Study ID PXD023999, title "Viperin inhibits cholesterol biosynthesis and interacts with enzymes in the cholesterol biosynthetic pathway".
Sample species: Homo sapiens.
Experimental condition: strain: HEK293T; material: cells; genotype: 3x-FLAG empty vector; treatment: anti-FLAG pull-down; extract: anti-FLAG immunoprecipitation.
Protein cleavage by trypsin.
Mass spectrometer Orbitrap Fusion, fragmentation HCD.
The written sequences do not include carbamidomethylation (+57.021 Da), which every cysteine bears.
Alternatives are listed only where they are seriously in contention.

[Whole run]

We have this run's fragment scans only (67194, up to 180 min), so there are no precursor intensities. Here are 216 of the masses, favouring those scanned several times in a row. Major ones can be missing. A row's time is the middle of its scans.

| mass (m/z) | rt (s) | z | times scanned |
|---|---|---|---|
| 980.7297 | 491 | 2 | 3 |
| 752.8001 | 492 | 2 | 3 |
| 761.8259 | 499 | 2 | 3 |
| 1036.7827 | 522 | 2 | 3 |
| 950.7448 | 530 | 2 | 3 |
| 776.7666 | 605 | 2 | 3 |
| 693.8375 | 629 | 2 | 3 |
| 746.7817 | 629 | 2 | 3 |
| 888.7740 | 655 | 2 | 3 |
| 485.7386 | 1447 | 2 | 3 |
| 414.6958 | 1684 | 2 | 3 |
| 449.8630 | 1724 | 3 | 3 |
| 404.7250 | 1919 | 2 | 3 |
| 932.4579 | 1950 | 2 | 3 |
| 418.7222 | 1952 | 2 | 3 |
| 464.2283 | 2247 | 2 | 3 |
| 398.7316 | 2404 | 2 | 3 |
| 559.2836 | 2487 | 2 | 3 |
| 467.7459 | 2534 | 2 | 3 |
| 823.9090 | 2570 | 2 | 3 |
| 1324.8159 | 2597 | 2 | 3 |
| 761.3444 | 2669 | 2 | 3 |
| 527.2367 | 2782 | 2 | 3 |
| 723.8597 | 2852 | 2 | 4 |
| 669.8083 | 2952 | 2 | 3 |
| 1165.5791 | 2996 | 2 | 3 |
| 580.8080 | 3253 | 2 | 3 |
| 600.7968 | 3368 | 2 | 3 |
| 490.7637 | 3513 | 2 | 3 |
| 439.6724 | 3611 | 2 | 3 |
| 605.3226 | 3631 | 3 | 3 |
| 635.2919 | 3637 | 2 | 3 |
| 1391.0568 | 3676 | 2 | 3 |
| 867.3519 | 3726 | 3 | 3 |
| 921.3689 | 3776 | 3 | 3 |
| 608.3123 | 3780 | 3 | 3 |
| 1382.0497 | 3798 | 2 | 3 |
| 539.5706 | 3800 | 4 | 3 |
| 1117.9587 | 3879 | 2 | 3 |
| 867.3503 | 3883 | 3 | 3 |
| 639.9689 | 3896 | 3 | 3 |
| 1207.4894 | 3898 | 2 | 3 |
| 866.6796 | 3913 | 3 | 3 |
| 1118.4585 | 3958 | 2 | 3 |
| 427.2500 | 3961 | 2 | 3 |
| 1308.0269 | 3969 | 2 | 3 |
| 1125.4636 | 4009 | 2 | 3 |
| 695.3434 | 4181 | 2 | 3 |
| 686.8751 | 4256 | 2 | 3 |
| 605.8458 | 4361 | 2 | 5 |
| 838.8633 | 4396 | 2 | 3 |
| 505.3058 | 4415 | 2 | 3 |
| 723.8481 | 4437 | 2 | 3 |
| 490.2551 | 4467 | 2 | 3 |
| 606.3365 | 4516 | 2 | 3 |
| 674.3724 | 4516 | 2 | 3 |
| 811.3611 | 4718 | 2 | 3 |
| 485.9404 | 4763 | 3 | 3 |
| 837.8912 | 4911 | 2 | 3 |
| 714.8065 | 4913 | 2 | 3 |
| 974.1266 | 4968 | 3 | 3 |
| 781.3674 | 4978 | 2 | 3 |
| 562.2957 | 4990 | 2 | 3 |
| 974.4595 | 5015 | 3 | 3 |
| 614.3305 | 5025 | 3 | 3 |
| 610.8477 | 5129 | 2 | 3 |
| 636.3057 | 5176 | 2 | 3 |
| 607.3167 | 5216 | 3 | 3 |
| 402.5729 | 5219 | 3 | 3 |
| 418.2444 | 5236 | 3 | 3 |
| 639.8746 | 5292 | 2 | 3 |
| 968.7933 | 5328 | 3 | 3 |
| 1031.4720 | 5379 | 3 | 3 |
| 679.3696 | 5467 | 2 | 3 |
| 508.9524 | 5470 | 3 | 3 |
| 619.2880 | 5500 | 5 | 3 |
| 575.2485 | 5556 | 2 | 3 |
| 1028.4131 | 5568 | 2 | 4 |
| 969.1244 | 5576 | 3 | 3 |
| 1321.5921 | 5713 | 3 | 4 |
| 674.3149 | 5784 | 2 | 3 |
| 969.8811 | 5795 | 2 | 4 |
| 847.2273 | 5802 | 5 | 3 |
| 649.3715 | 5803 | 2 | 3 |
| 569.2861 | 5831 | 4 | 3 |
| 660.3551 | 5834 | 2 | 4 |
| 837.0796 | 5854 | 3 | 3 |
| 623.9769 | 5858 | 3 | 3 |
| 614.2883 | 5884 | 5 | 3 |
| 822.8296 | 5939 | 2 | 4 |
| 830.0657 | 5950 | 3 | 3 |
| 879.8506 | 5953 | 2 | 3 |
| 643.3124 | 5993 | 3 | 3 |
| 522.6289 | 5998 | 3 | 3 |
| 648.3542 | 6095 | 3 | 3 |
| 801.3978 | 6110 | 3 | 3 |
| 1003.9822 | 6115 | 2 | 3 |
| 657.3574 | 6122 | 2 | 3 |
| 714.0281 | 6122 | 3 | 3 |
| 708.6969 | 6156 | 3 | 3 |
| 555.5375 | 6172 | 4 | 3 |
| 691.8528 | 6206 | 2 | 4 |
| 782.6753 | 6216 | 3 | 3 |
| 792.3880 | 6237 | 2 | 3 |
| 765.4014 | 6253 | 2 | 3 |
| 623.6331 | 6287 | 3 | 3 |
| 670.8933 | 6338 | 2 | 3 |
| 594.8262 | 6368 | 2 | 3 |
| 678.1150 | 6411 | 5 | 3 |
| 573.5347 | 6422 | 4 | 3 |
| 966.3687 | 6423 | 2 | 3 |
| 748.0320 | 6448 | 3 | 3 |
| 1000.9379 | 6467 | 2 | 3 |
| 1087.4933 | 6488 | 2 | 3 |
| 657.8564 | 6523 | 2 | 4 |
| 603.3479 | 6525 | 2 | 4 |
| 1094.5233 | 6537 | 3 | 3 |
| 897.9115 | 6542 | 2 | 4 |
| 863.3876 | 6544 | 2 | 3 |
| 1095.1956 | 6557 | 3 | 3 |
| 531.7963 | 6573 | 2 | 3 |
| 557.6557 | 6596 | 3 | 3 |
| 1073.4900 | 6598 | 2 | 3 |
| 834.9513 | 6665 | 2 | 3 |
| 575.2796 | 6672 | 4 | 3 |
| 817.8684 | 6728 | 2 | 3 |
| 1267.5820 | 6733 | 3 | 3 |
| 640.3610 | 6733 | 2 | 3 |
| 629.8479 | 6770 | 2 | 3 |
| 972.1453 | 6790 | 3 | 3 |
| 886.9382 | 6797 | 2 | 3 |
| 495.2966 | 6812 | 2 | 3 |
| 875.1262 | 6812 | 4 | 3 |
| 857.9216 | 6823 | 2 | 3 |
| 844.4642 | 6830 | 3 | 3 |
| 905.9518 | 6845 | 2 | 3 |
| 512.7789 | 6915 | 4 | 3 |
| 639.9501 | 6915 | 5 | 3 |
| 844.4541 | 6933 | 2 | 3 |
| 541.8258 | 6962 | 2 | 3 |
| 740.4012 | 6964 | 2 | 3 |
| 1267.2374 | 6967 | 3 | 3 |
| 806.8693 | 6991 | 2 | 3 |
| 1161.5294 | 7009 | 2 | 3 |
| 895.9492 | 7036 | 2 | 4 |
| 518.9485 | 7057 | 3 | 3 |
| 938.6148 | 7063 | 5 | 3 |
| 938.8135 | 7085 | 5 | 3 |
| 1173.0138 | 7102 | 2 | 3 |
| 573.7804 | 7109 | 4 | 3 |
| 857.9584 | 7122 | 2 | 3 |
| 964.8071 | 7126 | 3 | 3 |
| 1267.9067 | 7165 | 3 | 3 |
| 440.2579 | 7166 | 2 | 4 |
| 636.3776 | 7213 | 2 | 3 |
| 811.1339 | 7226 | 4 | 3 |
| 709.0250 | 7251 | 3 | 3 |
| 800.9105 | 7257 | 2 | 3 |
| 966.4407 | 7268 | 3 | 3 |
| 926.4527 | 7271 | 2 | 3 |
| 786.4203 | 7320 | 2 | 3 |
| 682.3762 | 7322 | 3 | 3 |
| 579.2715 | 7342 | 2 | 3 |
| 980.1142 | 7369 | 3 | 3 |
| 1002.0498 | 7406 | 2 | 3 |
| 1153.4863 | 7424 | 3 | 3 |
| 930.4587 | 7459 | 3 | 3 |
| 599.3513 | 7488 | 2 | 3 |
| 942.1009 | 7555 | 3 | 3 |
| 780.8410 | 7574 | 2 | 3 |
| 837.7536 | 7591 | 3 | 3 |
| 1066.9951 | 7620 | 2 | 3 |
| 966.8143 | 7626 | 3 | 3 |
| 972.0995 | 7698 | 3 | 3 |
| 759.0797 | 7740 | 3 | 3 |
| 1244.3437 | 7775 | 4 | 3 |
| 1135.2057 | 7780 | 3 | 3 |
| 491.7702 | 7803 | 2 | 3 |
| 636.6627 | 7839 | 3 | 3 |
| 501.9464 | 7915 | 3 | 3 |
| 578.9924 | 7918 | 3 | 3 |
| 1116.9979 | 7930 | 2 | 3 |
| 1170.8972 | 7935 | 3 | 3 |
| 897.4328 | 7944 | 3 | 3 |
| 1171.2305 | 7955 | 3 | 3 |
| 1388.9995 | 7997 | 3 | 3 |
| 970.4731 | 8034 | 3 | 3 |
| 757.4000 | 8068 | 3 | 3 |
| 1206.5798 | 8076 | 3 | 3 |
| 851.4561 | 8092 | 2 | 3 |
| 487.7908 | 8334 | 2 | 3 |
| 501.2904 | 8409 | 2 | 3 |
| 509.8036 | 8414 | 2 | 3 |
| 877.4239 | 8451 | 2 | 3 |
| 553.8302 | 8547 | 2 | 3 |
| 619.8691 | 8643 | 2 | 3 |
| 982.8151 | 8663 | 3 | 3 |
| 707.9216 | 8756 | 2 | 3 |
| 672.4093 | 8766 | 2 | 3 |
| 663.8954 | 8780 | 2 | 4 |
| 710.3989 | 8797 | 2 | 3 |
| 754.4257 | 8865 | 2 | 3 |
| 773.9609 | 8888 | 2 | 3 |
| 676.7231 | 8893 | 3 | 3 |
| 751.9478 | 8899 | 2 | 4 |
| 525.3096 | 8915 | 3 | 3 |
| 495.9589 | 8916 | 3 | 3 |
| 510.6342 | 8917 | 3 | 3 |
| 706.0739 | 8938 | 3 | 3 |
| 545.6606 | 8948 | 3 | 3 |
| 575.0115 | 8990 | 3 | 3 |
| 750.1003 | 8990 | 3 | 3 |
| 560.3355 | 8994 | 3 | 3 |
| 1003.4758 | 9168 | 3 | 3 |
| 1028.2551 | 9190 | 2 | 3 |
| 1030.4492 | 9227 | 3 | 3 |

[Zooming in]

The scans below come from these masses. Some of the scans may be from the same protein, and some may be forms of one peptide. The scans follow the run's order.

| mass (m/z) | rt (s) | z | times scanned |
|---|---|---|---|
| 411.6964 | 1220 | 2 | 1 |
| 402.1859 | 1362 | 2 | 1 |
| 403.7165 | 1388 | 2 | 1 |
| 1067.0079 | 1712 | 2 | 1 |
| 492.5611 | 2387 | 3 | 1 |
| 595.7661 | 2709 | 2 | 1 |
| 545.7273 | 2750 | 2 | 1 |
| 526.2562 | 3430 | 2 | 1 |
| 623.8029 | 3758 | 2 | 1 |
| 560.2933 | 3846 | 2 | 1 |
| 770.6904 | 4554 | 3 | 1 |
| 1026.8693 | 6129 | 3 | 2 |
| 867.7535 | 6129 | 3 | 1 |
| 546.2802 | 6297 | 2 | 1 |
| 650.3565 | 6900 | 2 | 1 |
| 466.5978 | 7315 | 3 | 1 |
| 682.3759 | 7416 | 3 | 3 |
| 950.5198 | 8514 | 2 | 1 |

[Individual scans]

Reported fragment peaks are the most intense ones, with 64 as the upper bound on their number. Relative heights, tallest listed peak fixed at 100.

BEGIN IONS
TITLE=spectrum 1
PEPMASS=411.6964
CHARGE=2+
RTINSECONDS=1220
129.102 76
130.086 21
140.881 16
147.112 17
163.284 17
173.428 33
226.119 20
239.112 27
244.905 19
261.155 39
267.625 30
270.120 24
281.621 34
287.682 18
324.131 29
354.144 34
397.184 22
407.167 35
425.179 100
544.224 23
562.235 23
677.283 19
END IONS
Possible peptides:
  HTDAHNK (almost certain)
What each peak is:
| m/z | ion |
|---|---|
| 147.112 | y1 |
| 261.155 | y2 |
| 239.112 | b2 |
| 354.144 | b3 |
| 425.179 | b4 |
| 562.235 | b5 |
| 281.621 | b5 2+ |
| 129.102 | y1-H2O |
| 130.086 | y1-NH3 |
| 407.167 | b4-H2O |
| 544.224 | b5-H2O |
| 397.184 | a4 |
| 324.131 | int(DAH) |

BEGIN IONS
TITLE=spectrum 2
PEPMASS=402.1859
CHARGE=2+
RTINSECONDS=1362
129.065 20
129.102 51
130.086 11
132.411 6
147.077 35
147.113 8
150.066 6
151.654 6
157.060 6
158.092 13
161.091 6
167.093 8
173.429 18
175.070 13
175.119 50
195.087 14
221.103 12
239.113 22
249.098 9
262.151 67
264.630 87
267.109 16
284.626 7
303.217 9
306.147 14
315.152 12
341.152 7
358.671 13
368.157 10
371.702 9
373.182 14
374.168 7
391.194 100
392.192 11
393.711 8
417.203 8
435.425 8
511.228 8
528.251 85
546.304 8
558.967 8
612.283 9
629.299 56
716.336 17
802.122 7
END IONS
Possible peptides:
  SSTHESR (almost certain)
What each peak is:
| m/z | ion |
|---|---|
| 175.119 | y1 |
| 262.151 | y2 |
| 391.194 | y3 |
| 528.251 | y4 |
| 264.630 | y4 2+ |
| 629.299 | y5 |
| 315.152 | y5 2+ |
| 716.336 | y6 |
| 358.671 | y6 2+ |
| 175.070 | b2 |
| 158.092 | y1-NH3 |
| 373.182 | y3-H2O |
| 374.168 | y3-NH3 |
| 511.228 | y4-NH3 |
| 612.283 | y5-NH3 |
| 306.147 | y5-H2O 2+ |
| 157.060 | b2-H2O |
| 147.077 | a2 |
| 221.103 | int(TH-H2O) |
| 239.113 | int(TH) |
| 249.098 | int(HE-H2O) |
| 267.109 | int(HE) |
| 368.157 | int(THE) |

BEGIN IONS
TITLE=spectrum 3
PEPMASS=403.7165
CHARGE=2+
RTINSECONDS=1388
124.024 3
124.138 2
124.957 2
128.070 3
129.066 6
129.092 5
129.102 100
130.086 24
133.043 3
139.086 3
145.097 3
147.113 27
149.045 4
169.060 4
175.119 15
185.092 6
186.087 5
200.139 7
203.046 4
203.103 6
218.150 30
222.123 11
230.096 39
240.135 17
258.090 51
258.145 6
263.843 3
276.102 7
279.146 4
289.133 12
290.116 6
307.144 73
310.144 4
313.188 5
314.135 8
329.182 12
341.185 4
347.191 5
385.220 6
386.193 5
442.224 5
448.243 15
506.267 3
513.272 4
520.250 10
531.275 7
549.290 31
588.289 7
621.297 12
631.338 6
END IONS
Possible peptides:
  EKTTEAK (almost certain)
What each peak is:
| m/z | ion |
|---|---|
| 147.113 | y1 |
| 218.150 | y2 |
| 347.191 | y3 |
| 448.243 | y4 |
| 549.290 | y5 |
| 258.145 | b2 |
| 129.102 | y1-H2O |
| 130.086 | y1-NH3 |
| 200.139 | y2-H2O |
| 329.182 | y3-H2O |
| 531.275 | y5-H2O |
| 240.135 | b2-H2O |
| 341.185 | b3-H2O |
| 442.224 | b4-H2O |

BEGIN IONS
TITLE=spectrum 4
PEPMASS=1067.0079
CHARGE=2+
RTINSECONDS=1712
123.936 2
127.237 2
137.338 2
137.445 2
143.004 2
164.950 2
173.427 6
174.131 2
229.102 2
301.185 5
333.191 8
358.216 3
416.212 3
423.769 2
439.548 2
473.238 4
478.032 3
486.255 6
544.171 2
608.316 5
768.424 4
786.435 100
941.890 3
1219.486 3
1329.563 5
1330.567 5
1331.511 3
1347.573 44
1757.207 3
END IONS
Possible peptides: unknown

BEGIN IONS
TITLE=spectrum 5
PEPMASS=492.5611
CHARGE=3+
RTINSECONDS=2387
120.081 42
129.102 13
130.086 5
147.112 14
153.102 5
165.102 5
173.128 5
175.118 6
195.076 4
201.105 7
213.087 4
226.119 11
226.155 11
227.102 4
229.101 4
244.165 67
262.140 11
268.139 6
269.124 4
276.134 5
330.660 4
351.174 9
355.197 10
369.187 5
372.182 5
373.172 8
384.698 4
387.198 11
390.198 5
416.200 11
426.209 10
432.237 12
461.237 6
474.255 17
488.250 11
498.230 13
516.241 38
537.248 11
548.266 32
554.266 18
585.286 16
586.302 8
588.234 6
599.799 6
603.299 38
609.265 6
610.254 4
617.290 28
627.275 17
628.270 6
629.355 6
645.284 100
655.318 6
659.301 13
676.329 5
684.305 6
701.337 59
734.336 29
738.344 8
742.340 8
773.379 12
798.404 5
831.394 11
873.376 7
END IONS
Possible peptides:
  ERTEEPMETEPK (almost certain)
What each peak is:
| m/z | ion |
|---|---|
| 147.112 | y1 |
| 244.165 | y2 |
| 474.255 | y4 |
| 603.299 | y5 |
| 734.336 | y6 |
| 831.394 | y7 |
| 416.200 | y7 2+ |
| 387.198 | b3 |
| 516.241 | b4 |
| 645.284 | b5 |
| 742.340 | b6 |
| 873.376 | b7 |
| 129.102 | y1-H2O |
| 130.086 | y1-NH3 |
| 226.155 | y2-H2O |
| 355.197 | y3-H2O |
| 585.286 | y5-H2O |
| 268.139 | b2-H2O |
| 269.124 | b2-NH3 |
| 369.187 | b3-H2O |
| 498.230 | b4-H2O |
| 627.275 | b5-H2O |
| 488.250 | a4 |
| 617.290 | a5 |
| 201.105 | int(PM-CO) |
| 227.102 | int(EP) |
| 229.101 | int(PM) |
| 588.234 | int(PMETE) |

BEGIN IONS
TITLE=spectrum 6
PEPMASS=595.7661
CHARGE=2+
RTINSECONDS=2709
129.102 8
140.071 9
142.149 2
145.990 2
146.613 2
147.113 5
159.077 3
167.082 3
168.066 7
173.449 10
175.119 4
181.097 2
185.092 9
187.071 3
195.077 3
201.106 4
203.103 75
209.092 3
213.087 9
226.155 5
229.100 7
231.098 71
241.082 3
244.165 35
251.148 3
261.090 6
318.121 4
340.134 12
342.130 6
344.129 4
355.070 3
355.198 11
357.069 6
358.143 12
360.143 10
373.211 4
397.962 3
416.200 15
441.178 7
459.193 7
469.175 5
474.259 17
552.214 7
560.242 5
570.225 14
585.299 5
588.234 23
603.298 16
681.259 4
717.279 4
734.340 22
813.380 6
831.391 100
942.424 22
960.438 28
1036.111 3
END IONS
Compared with scan 5, this peptide measures about 285.14 Da lighter. Recurring here: that scan's y1, y2, y4, y5, y6, y7 and y7 2+. Shifted by that mass: scan 5's b4 to 231.098 (b2 here), b5 to 360.143 (b3 here), b7 to 588.234 (b5 here).
Possible peptides:
  TEEPMETEPK (almost certain)
What each peak is:
| m/z | ion |
|---|---|
| 147.113 | y1 |
| 244.165 | y2 |
| 373.211 | y3 |
| 474.259 | y4 |
| 603.298 | y5 |
| 734.340 | y6 |
| 831.391 | y7 |
| 416.200 | y7 2+ |
| 960.438 | y8 |
| 231.098 | b2 |
| 360.143 | b3 |
| 588.234 | b5 |
| 717.279 | b6 |
| 129.102 | y1-H2O |
| 226.155 | y2-H2O |
| 355.198 | y3-H2O |
| 813.380 | y7-H2O |
| 942.424 | y8-H2O |
| 213.087 | b2-H2O |
| 342.130 | b3-H2O |
| 570.225 | b5-H2O |
| 203.103 | a2 |
| 560.242 | a5 |
| 201.106 | int(PM-CO) |
| 229.100 | int(PM) |
| 261.090 | int(ME) |
| 340.134 | int(EPM-H2O) |
| 358.143 | int(EPM) |
| 459.193 | int(PMET) |

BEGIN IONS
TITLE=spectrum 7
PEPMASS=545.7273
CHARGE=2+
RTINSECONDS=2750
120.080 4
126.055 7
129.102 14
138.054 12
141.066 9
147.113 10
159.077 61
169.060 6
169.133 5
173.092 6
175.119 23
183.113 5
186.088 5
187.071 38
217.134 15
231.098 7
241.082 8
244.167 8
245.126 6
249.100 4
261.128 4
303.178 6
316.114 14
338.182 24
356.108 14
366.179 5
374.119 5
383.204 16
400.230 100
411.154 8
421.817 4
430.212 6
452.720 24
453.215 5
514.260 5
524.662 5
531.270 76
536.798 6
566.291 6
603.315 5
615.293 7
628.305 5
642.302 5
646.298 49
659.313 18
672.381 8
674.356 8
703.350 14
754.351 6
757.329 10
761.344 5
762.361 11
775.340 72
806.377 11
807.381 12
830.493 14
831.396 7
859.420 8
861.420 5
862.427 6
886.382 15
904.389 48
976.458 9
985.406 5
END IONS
Possible peptides:
  DAEEDMPQR (almost certain)
What each peak is:
| m/z | ion |
|---|---|
| 175.119 | y1 |
| 303.178 | y2 |
| 400.230 | y3 |
| 531.270 | y4 |
| 646.298 | y5 |
| 775.340 | y6 |
| 904.389 | y7 |
| 187.071 | b2 |
| 316.114 | b3 |
| 383.204 | y3-NH3 |
| 757.329 | y6-H2O |
| 169.060 | b2-H2O |
| 159.077 | a2 |
| 356.108 | int(EED-H2O) |
| 374.119 | int(EED) |

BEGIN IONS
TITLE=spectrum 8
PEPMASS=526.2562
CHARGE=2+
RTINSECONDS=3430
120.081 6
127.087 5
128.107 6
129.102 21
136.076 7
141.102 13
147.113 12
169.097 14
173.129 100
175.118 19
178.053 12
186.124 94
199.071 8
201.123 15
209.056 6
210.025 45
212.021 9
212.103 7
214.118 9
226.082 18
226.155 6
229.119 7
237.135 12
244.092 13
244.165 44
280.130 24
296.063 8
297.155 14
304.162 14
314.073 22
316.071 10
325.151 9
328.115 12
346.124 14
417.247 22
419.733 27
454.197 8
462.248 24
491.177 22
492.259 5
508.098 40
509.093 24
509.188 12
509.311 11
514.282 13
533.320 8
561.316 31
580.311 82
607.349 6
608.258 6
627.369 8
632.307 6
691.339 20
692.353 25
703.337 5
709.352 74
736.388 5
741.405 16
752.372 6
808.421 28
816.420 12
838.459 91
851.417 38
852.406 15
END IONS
Possible peptides:
  ENVEYIER (almost certain)
What each peak is:
| m/z | ion |
|---|---|
| 175.118 | y1 |
| 304.162 | y2 |
| 417.247 | y3 |
| 580.311 | y4 |
| 709.352 | y5 |
| 808.421 | y6 |
| 244.092 | b2 |
| 691.339 | y5-H2O |
| 226.082 | b2-H2O |
| 325.151 | b3-H2O |
| 454.197 | b4-H2O |
| 136.076 | imm. Y |
Further peaks fit a co-eluting peptide: NVPNLHVMK (2+, m/z 526.29): y1 147.113, b2 214.118, y4 514.282, y5 627.369, y6 741.405, y7 838.459

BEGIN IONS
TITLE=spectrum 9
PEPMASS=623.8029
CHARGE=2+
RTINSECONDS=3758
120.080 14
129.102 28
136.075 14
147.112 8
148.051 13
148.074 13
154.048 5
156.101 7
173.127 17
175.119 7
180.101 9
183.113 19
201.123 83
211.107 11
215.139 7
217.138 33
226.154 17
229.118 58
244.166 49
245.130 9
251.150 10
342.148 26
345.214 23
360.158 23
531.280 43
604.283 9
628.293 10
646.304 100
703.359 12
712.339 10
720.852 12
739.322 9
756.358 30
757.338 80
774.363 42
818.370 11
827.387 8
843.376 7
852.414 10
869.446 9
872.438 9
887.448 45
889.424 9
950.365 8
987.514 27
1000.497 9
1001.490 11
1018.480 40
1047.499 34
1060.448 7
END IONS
Possible peptides:
  EVMLQN[Deamidated]GETPK (almost certain)
What each peak is:
| m/z | ion |
|---|---|
| 147.112 | y1 |
| 244.166 | y2 |
| 345.214 | y3 |
| 531.280 | y5 |
| 646.304 | y6 |
| 774.363 | y7 |
| 887.448 | y8 |
| 1018.480 | y9 |
| 229.118 | b2 |
| 360.158 | b3 |
| 129.102 | y1-H2O |
| 226.154 | y2-H2O |
| 628.293 | y6-H2O |
| 756.358 | y7-H2O |
| 757.338 | y7-NH3 |
| 869.446 | y8-H2O |
| 211.107 | b2-H2O |
| 342.148 | b3-H2O |
| 201.123 | a2 |
| 217.138 | int(ML-CO) |
| 245.130 | int(ML) |

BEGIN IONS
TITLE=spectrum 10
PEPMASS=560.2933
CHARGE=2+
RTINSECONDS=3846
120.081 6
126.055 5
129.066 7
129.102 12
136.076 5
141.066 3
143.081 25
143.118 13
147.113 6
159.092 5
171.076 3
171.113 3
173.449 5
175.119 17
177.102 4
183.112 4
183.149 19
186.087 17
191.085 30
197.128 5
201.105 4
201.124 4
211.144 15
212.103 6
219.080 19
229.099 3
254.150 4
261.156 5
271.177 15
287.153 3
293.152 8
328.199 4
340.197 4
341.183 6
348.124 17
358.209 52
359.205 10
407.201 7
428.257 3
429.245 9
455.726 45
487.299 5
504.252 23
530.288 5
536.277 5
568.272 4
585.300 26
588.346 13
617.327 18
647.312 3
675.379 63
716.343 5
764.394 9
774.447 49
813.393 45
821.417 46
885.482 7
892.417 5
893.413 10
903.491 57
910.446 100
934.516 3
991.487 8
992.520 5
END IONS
Possible peptides:
  GAGLGFSTAPNK (almost certain)
What each peak is:
| m/z | ion |
|---|---|
| 147.113 | y1 |
| 261.156 | y2 |
| 358.209 | y3 |
| 429.245 | y4 |
| 530.288 | y5 |
| 617.327 | y6 |
| 764.394 | y7 |
| 821.417 | y8 |
| 129.066 | b2 |
| 186.087 | b3 |
| 129.102 | y1-H2O |
| 340.197 | y3-H2O |
| 341.183 | y3-NH3 |
| 120.081 | imm. F |
Further peaks fit a co-eluting peptide: SMEVSTQLAR (2+, m/z 561.28): y1 175.119, b2 219.080, b3 348.124, y4 487.299, y5 588.346, y6 675.379, y7 774.447, y8 903.491

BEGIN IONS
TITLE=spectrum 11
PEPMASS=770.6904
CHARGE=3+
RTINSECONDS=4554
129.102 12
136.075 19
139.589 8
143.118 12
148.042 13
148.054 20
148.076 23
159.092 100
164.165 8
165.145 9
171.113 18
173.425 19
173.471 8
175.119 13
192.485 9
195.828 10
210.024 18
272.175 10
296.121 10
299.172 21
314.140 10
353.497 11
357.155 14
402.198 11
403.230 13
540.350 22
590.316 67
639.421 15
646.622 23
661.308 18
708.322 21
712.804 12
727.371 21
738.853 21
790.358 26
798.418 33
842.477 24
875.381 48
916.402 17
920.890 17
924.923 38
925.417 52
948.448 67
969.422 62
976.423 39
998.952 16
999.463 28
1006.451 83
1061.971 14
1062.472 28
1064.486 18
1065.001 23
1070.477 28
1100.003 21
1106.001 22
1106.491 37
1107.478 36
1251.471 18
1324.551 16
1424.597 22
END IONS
Possible peptides:
  VAQYVVREEEMGEEEEVER (almost certain)
What each peak is:
| m/z | ion |
|---|---|
| 175.119 | y1 |
| 403.230 | y3 |
| 661.308 | y5 |
| 790.358 | y6 |
| 976.423 | y8 |
| 1107.478 | y9 |
| 875.381 | y14 2+ |
| 924.923 | y15 2+ |
| 1006.451 | y16 2+ |
| 1070.477 | y17 2+ |
| 1106.001 | y18 2+ |
| 171.113 | b2 |
| 299.172 | b3 |
| 916.402 | y15-NH3 2+ |
| 1061.971 | y17-NH3 2+ |
| 143.118 | a2 |
| 136.075 | imm. Y |
| 925.417 | y15 2+ iso1 |
| 1062.472 | y17-NH3 2+ iso1 |

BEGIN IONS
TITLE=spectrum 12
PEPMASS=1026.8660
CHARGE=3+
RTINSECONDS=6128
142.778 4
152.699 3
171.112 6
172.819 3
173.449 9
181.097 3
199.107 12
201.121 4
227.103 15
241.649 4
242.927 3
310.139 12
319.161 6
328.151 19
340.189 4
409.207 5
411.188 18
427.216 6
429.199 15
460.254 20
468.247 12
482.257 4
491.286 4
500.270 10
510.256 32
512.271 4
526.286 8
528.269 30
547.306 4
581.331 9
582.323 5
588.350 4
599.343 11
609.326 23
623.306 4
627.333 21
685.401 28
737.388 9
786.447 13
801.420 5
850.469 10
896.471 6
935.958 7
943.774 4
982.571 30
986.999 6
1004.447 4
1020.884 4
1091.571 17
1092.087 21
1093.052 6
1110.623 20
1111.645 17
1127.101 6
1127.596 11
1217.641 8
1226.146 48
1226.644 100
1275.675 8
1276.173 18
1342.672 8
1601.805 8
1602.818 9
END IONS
Possible peptides:
  TPETVVPTAPELQISTSTDQPVTPKPTSR selected as M+1 (more likely than not)
  TPETVVPTAPELQ[Deamidated]ISTSTDQPVTPKPTSR (less likely)
A deamidated peptide is hard to tell from a heavier isotope of the unmodified one.
What each peak is under the best match:
| m/z | ion |
|---|---|
| 460.254 | y4 |
| 588.350 | y5 |
| 685.401 | y6 |
| 786.447 | y7 |
| 982.571 | y9 |
| 1110.623 | y10 |
| 1601.805 | y15 |
| 801.420 | y15 2+ |
| 1091.571 | y20 2+ |
| 1127.101 | y21 2+ |
| 1226.146 | y23 2+ |
| 1275.675 | y24 2+ |
| 199.107 | b2 |
| 328.151 | b3 |
| 429.199 | b4 |
| 528.269 | b5 |
| 627.333 | b6 |
| 896.471 | b9 |
| 547.306 | y10-NH3 2+ |
| 181.097 | b2-H2O |
| 310.139 | b3-H2O |
| 411.188 | b4-H2O |
| 510.256 | b5-H2O |
| 609.326 | b6-H2O |
| 1217.641 | b12-H2O |
| 171.112 | a2 |
| 500.270 | a5 |
| 599.343 | a6 |
| 227.103 | int(PE) |
| 340.189 | int(PEL) |
| 427.216 | int(PETV) |
| 468.247 | int(PELQ) |
| 526.286 | int(PETVV) |
| 581.331 | int(PELQI) |
| 1127.596 | y21 2+ iso1 |
| 1226.644 | y23 2+ iso1 |
| 1276.173 | y24 2+ iso1 |
| 1602.818 | y15 iso1 |

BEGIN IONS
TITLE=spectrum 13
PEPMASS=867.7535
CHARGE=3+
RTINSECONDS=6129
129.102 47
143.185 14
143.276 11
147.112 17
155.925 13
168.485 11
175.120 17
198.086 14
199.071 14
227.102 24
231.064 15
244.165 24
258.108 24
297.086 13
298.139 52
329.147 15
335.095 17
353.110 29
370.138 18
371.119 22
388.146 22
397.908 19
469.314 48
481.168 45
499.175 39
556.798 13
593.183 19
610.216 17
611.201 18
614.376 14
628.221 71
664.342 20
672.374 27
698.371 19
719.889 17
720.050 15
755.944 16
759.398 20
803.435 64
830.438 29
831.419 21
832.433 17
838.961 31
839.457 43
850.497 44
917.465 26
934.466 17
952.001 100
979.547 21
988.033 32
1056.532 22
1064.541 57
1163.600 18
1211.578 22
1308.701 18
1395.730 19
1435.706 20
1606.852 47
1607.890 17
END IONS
Possible peptides:
  [Gln->pyro-Glu]-QDGSQEAPEAPLSSELEPFHPKPK (almost certain)
What each peak is:
| m/z | ion |
|---|---|
| 147.112 | y1 |
| 244.165 | y2 |
| 469.314 | y4 |
| 850.497 | y7 |
| 979.547 | y8 |
| 1308.701 | y11 |
| 1395.730 | y12 |
| 698.371 | y12 2+ |
| 803.435 | y14 2+ |
| 838.961 | y15 2+ |
| 952.001 | y17 2+ |
| 371.119 | b4 |
| 499.175 | b5 |
| 628.221 | b6 |
| 129.102 | y1-H2O |
| 830.438 | y15-NH3 2+ |
| 353.110 | b4-H2O |
| 481.168 | b5-H2O |
| 610.216 | b6-H2O |
| 611.201 | b6-NH3 |
| 199.071 | a2 |
| 227.102 | int(PE) |
| 258.108 | int(QE) |
| 298.139 | int(EAP) |
| 329.147 | int(QEA) |
| 388.146 | int(DGSQ) |
| 839.457 | y15 2+ iso1 |

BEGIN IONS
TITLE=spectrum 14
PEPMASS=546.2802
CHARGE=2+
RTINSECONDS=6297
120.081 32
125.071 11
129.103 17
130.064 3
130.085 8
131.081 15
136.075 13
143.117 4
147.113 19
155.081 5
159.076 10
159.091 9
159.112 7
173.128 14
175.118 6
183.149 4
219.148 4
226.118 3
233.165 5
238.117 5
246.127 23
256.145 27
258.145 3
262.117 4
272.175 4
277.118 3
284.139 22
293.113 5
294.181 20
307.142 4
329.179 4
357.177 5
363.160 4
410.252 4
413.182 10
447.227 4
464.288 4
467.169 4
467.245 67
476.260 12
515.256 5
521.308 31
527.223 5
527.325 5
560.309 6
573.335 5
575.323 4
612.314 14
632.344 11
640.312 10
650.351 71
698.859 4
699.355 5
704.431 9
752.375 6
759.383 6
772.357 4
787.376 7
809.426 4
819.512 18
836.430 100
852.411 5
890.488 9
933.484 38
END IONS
Possible peptides:
  GTPWEGGLFK (almost certain)
What each peak is:
| m/z | ion |
|---|---|
| 147.113 | y1 |
| 294.181 | y2 |
| 464.288 | y4 |
| 521.308 | y5 |
| 650.351 | y6 |
| 836.430 | y7 |
| 933.484 | y8 |
| 467.245 | y8 2+ |
| 159.076 | b2 |
| 129.103 | y1-H2O |
| 130.085 | y1-NH3 |
| 632.344 | y6-H2O |
| 238.117 | b3-H2O |
| 131.081 | a2 |
| 256.145 | int(PW-CO) |
| 284.139 | int(PW) |
| 357.177 | int(EGGL) |
| 413.182 | int(PWE) |
| 527.223 | int(PWEGG) |
| 640.312 | int(PWEGGL) |
| 120.081 | imm. F |
| 159.091 | imm. W |

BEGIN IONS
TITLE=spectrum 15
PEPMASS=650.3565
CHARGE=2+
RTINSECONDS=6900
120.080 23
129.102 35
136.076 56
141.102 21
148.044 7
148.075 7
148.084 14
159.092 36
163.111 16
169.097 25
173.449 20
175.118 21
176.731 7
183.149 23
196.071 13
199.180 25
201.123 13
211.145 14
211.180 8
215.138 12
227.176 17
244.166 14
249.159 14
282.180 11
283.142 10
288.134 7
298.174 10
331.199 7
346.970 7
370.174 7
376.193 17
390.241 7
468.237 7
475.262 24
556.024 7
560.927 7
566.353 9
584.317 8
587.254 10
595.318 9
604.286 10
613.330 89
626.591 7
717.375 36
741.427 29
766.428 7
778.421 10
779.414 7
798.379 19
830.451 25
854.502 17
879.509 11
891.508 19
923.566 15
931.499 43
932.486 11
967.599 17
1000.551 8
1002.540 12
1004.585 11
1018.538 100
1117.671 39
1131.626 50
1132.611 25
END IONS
Possible peptides:
  APLSTIINWER (almost certain)
What each peak is:
| m/z | ion |
|---|---|
| 175.118 | y1 |
| 604.286 | y4 |
| 717.375 | y5 |
| 830.451 | y6 |
| 931.499 | y7 |
| 1018.538 | y8 |
| 1131.626 | y9 |
| 169.097 | b2 |
| 282.180 | b3 |
| 587.254 | y4-NH3 |
| 141.102 | a2 |
| 298.174 | int(PLS) |
| 159.092 | imm. W |

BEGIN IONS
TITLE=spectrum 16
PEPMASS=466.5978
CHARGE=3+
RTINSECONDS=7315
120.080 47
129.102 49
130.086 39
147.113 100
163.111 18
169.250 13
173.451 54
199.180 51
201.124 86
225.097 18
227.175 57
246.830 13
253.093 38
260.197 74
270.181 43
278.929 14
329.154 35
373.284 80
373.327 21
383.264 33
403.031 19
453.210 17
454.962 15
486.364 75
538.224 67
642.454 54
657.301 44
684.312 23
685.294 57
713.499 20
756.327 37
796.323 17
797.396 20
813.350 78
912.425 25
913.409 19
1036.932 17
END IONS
Possible peptides:
  DLDHGFAGVILIK (almost certain)
What each peak is:
| m/z | ion |
|---|---|
| 147.113 | y1 |
| 260.197 | y2 |
| 373.284 | y3 |
| 486.364 | y4 |
| 642.454 | y6 |
| 713.499 | y7 |
| 538.224 | b5 |
| 685.294 | b6 |
| 756.327 | b7 |
| 813.350 | b8 |
| 912.425 | b9 |
| 129.102 | y1-H2O |
| 130.086 | y1-NH3 |
| 201.124 | a2 |
| 657.301 | a6 |
| 199.180 | int(IL-CO) |
| 225.097 | int(DH-CO) |
| 227.175 | int(IL) |
| 253.093 | int(DH) |
| 270.181 | int(GVI) |
| 383.264 | int(GVIL) |
| 120.080 | imm. F |

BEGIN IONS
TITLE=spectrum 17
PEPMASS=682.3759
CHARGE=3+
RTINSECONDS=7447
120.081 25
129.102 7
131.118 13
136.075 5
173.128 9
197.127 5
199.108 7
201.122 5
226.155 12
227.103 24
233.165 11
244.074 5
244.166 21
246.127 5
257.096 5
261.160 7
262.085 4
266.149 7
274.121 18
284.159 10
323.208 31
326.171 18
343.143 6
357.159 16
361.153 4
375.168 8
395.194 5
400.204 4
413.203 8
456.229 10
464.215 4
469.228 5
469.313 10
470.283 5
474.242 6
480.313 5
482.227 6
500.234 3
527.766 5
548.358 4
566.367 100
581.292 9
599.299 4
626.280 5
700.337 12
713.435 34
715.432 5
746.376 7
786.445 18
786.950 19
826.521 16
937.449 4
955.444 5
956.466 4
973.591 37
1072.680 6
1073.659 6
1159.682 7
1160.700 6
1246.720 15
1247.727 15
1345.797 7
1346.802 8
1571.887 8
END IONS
Possible peptides: no peptide assigned

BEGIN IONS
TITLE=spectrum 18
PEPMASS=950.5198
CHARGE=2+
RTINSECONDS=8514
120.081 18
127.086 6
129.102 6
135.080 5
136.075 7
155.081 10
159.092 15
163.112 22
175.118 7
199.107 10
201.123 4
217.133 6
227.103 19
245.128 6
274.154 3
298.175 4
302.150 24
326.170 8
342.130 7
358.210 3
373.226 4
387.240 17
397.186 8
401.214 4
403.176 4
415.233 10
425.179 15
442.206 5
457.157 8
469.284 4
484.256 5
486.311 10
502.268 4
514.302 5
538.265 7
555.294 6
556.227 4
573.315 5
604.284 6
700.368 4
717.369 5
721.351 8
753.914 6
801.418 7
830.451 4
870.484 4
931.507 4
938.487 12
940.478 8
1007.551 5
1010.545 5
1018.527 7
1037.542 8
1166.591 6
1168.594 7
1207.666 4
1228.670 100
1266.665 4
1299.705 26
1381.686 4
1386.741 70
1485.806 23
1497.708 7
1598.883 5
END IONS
Against scan 15, this peptide measures about 600.33 Da heavier. The peaks in common include scan 15's y1, y4, y5, y6, y7 and y8.
Possible peptides:
  GPFLVSAPLSTIINWER (almost certain)
What each peak is:
| m/z | ion |
|---|---|
| 175.118 | y1 |
| 604.284 | y4 |
| 717.369 | y5 |
| 830.451 | y6 |
| 931.507 | y7 |
| 1018.527 | y8 |
| 1228.670 | y10 |
| 1299.705 | y11 |
| 1386.741 | y12 |
| 1485.806 | y13 |
| 1598.883 | y14 |
| 155.081 | b2 |
| 302.150 | b3 |
| 415.233 | b4 |
| 514.302 | b5 |
| 127.086 | a2 |
| 274.154 | a3 |
| 387.240 | a4 |
| 486.311 | a5 |
| 201.123 | int(LS) |
| 217.133 | int(PF-CO) |
| 245.128 | int(PF) |
| 298.175 | int(PLS) |
| 358.210 | int(PFL) |
| 120.081 | imm. F |
| 159.092 | imm. W |
Further peaks fit a co-eluting peptide: DDPEVQFSWFVDDVEVHTAQTQPR (3+, m/z 949.11): b4 457.157, b5 556.227, y6 700.368, y7 801.418, y9 1037.542, y10 1166.591

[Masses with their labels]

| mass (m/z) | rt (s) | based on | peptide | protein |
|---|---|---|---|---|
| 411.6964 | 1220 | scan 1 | HTDAHNK | NKAPD1 |
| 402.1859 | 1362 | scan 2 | SSTHESR | NKAPD1 |
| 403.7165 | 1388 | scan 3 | EKTTEAK | ZRANB2 |
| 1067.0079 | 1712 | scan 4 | not assigned | - |
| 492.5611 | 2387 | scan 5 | ERTEEPMETEPK | CHD4 |
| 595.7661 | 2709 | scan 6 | TEEPMETEPK | CHD4 |
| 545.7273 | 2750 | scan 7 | DAEEDMPQR | MDC1 |
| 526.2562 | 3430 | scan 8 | ENVEYIER | ZRANB2 |
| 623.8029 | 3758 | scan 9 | EVMLQN[Deamidated]GETPK | CHD4 |
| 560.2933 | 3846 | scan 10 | GAGLGFSTAPNK | KNOP1 |
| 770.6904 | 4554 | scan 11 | VAQYVVREEEMGEEEEVER | CHD4 |
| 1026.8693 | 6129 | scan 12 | TPETVVPTAPELQISTSTDQPVTPKPTSR selected as M+1 (uncertain) | MDC1 |
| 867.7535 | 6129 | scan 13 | [Gln->pyro-Glu]-QDGSQEAPEAPLSSELEPFHPKPK | MDC1 |
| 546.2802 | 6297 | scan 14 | GTPWEGGLFK | UBE2I |
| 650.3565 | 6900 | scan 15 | APLSTIINWER | CHD4 (or a close relative) |
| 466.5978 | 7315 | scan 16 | DLDHGFAGVILIK | CAPZB |
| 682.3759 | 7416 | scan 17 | not assigned | - |
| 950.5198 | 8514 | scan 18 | GPFLVSAPLSTIINWER | CHD4 (or a close relative) |

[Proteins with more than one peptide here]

- Scans 1 and 2: 2 peptides of Uncharacterized protein NKAPD1 (NKAPD1, Q6ZUT1). These scans cover residues 17-23 and 142-148 of its 292 residues.
- Scans 3 and 8: 2 peptides of Zinc finger Ran-binding domain-containing protein 2 (ZRANB2, O95218). These scans cover residues 37-43 and 110-117 of its 330 residues.
- Scans 5, 6, 9, 11, 15 and 18: 6 peptides of Chromodomain-helicase-DNA-binding protein 4 (CHD4, Q14839). These scans cover residues 776-792, 1282-1300, 1625-1636 and 1671-1681 of its 1912 residues. 2 of the peptides could also come from a close relative.
- Scans 7, 12 and 13: 3 peptides of Mediator of DNA damage checkpoint protein 1 (MDC1, Q14676). These scans cover residues 430-438, 1083-1106 and 1321-1349 of its 2089 residues.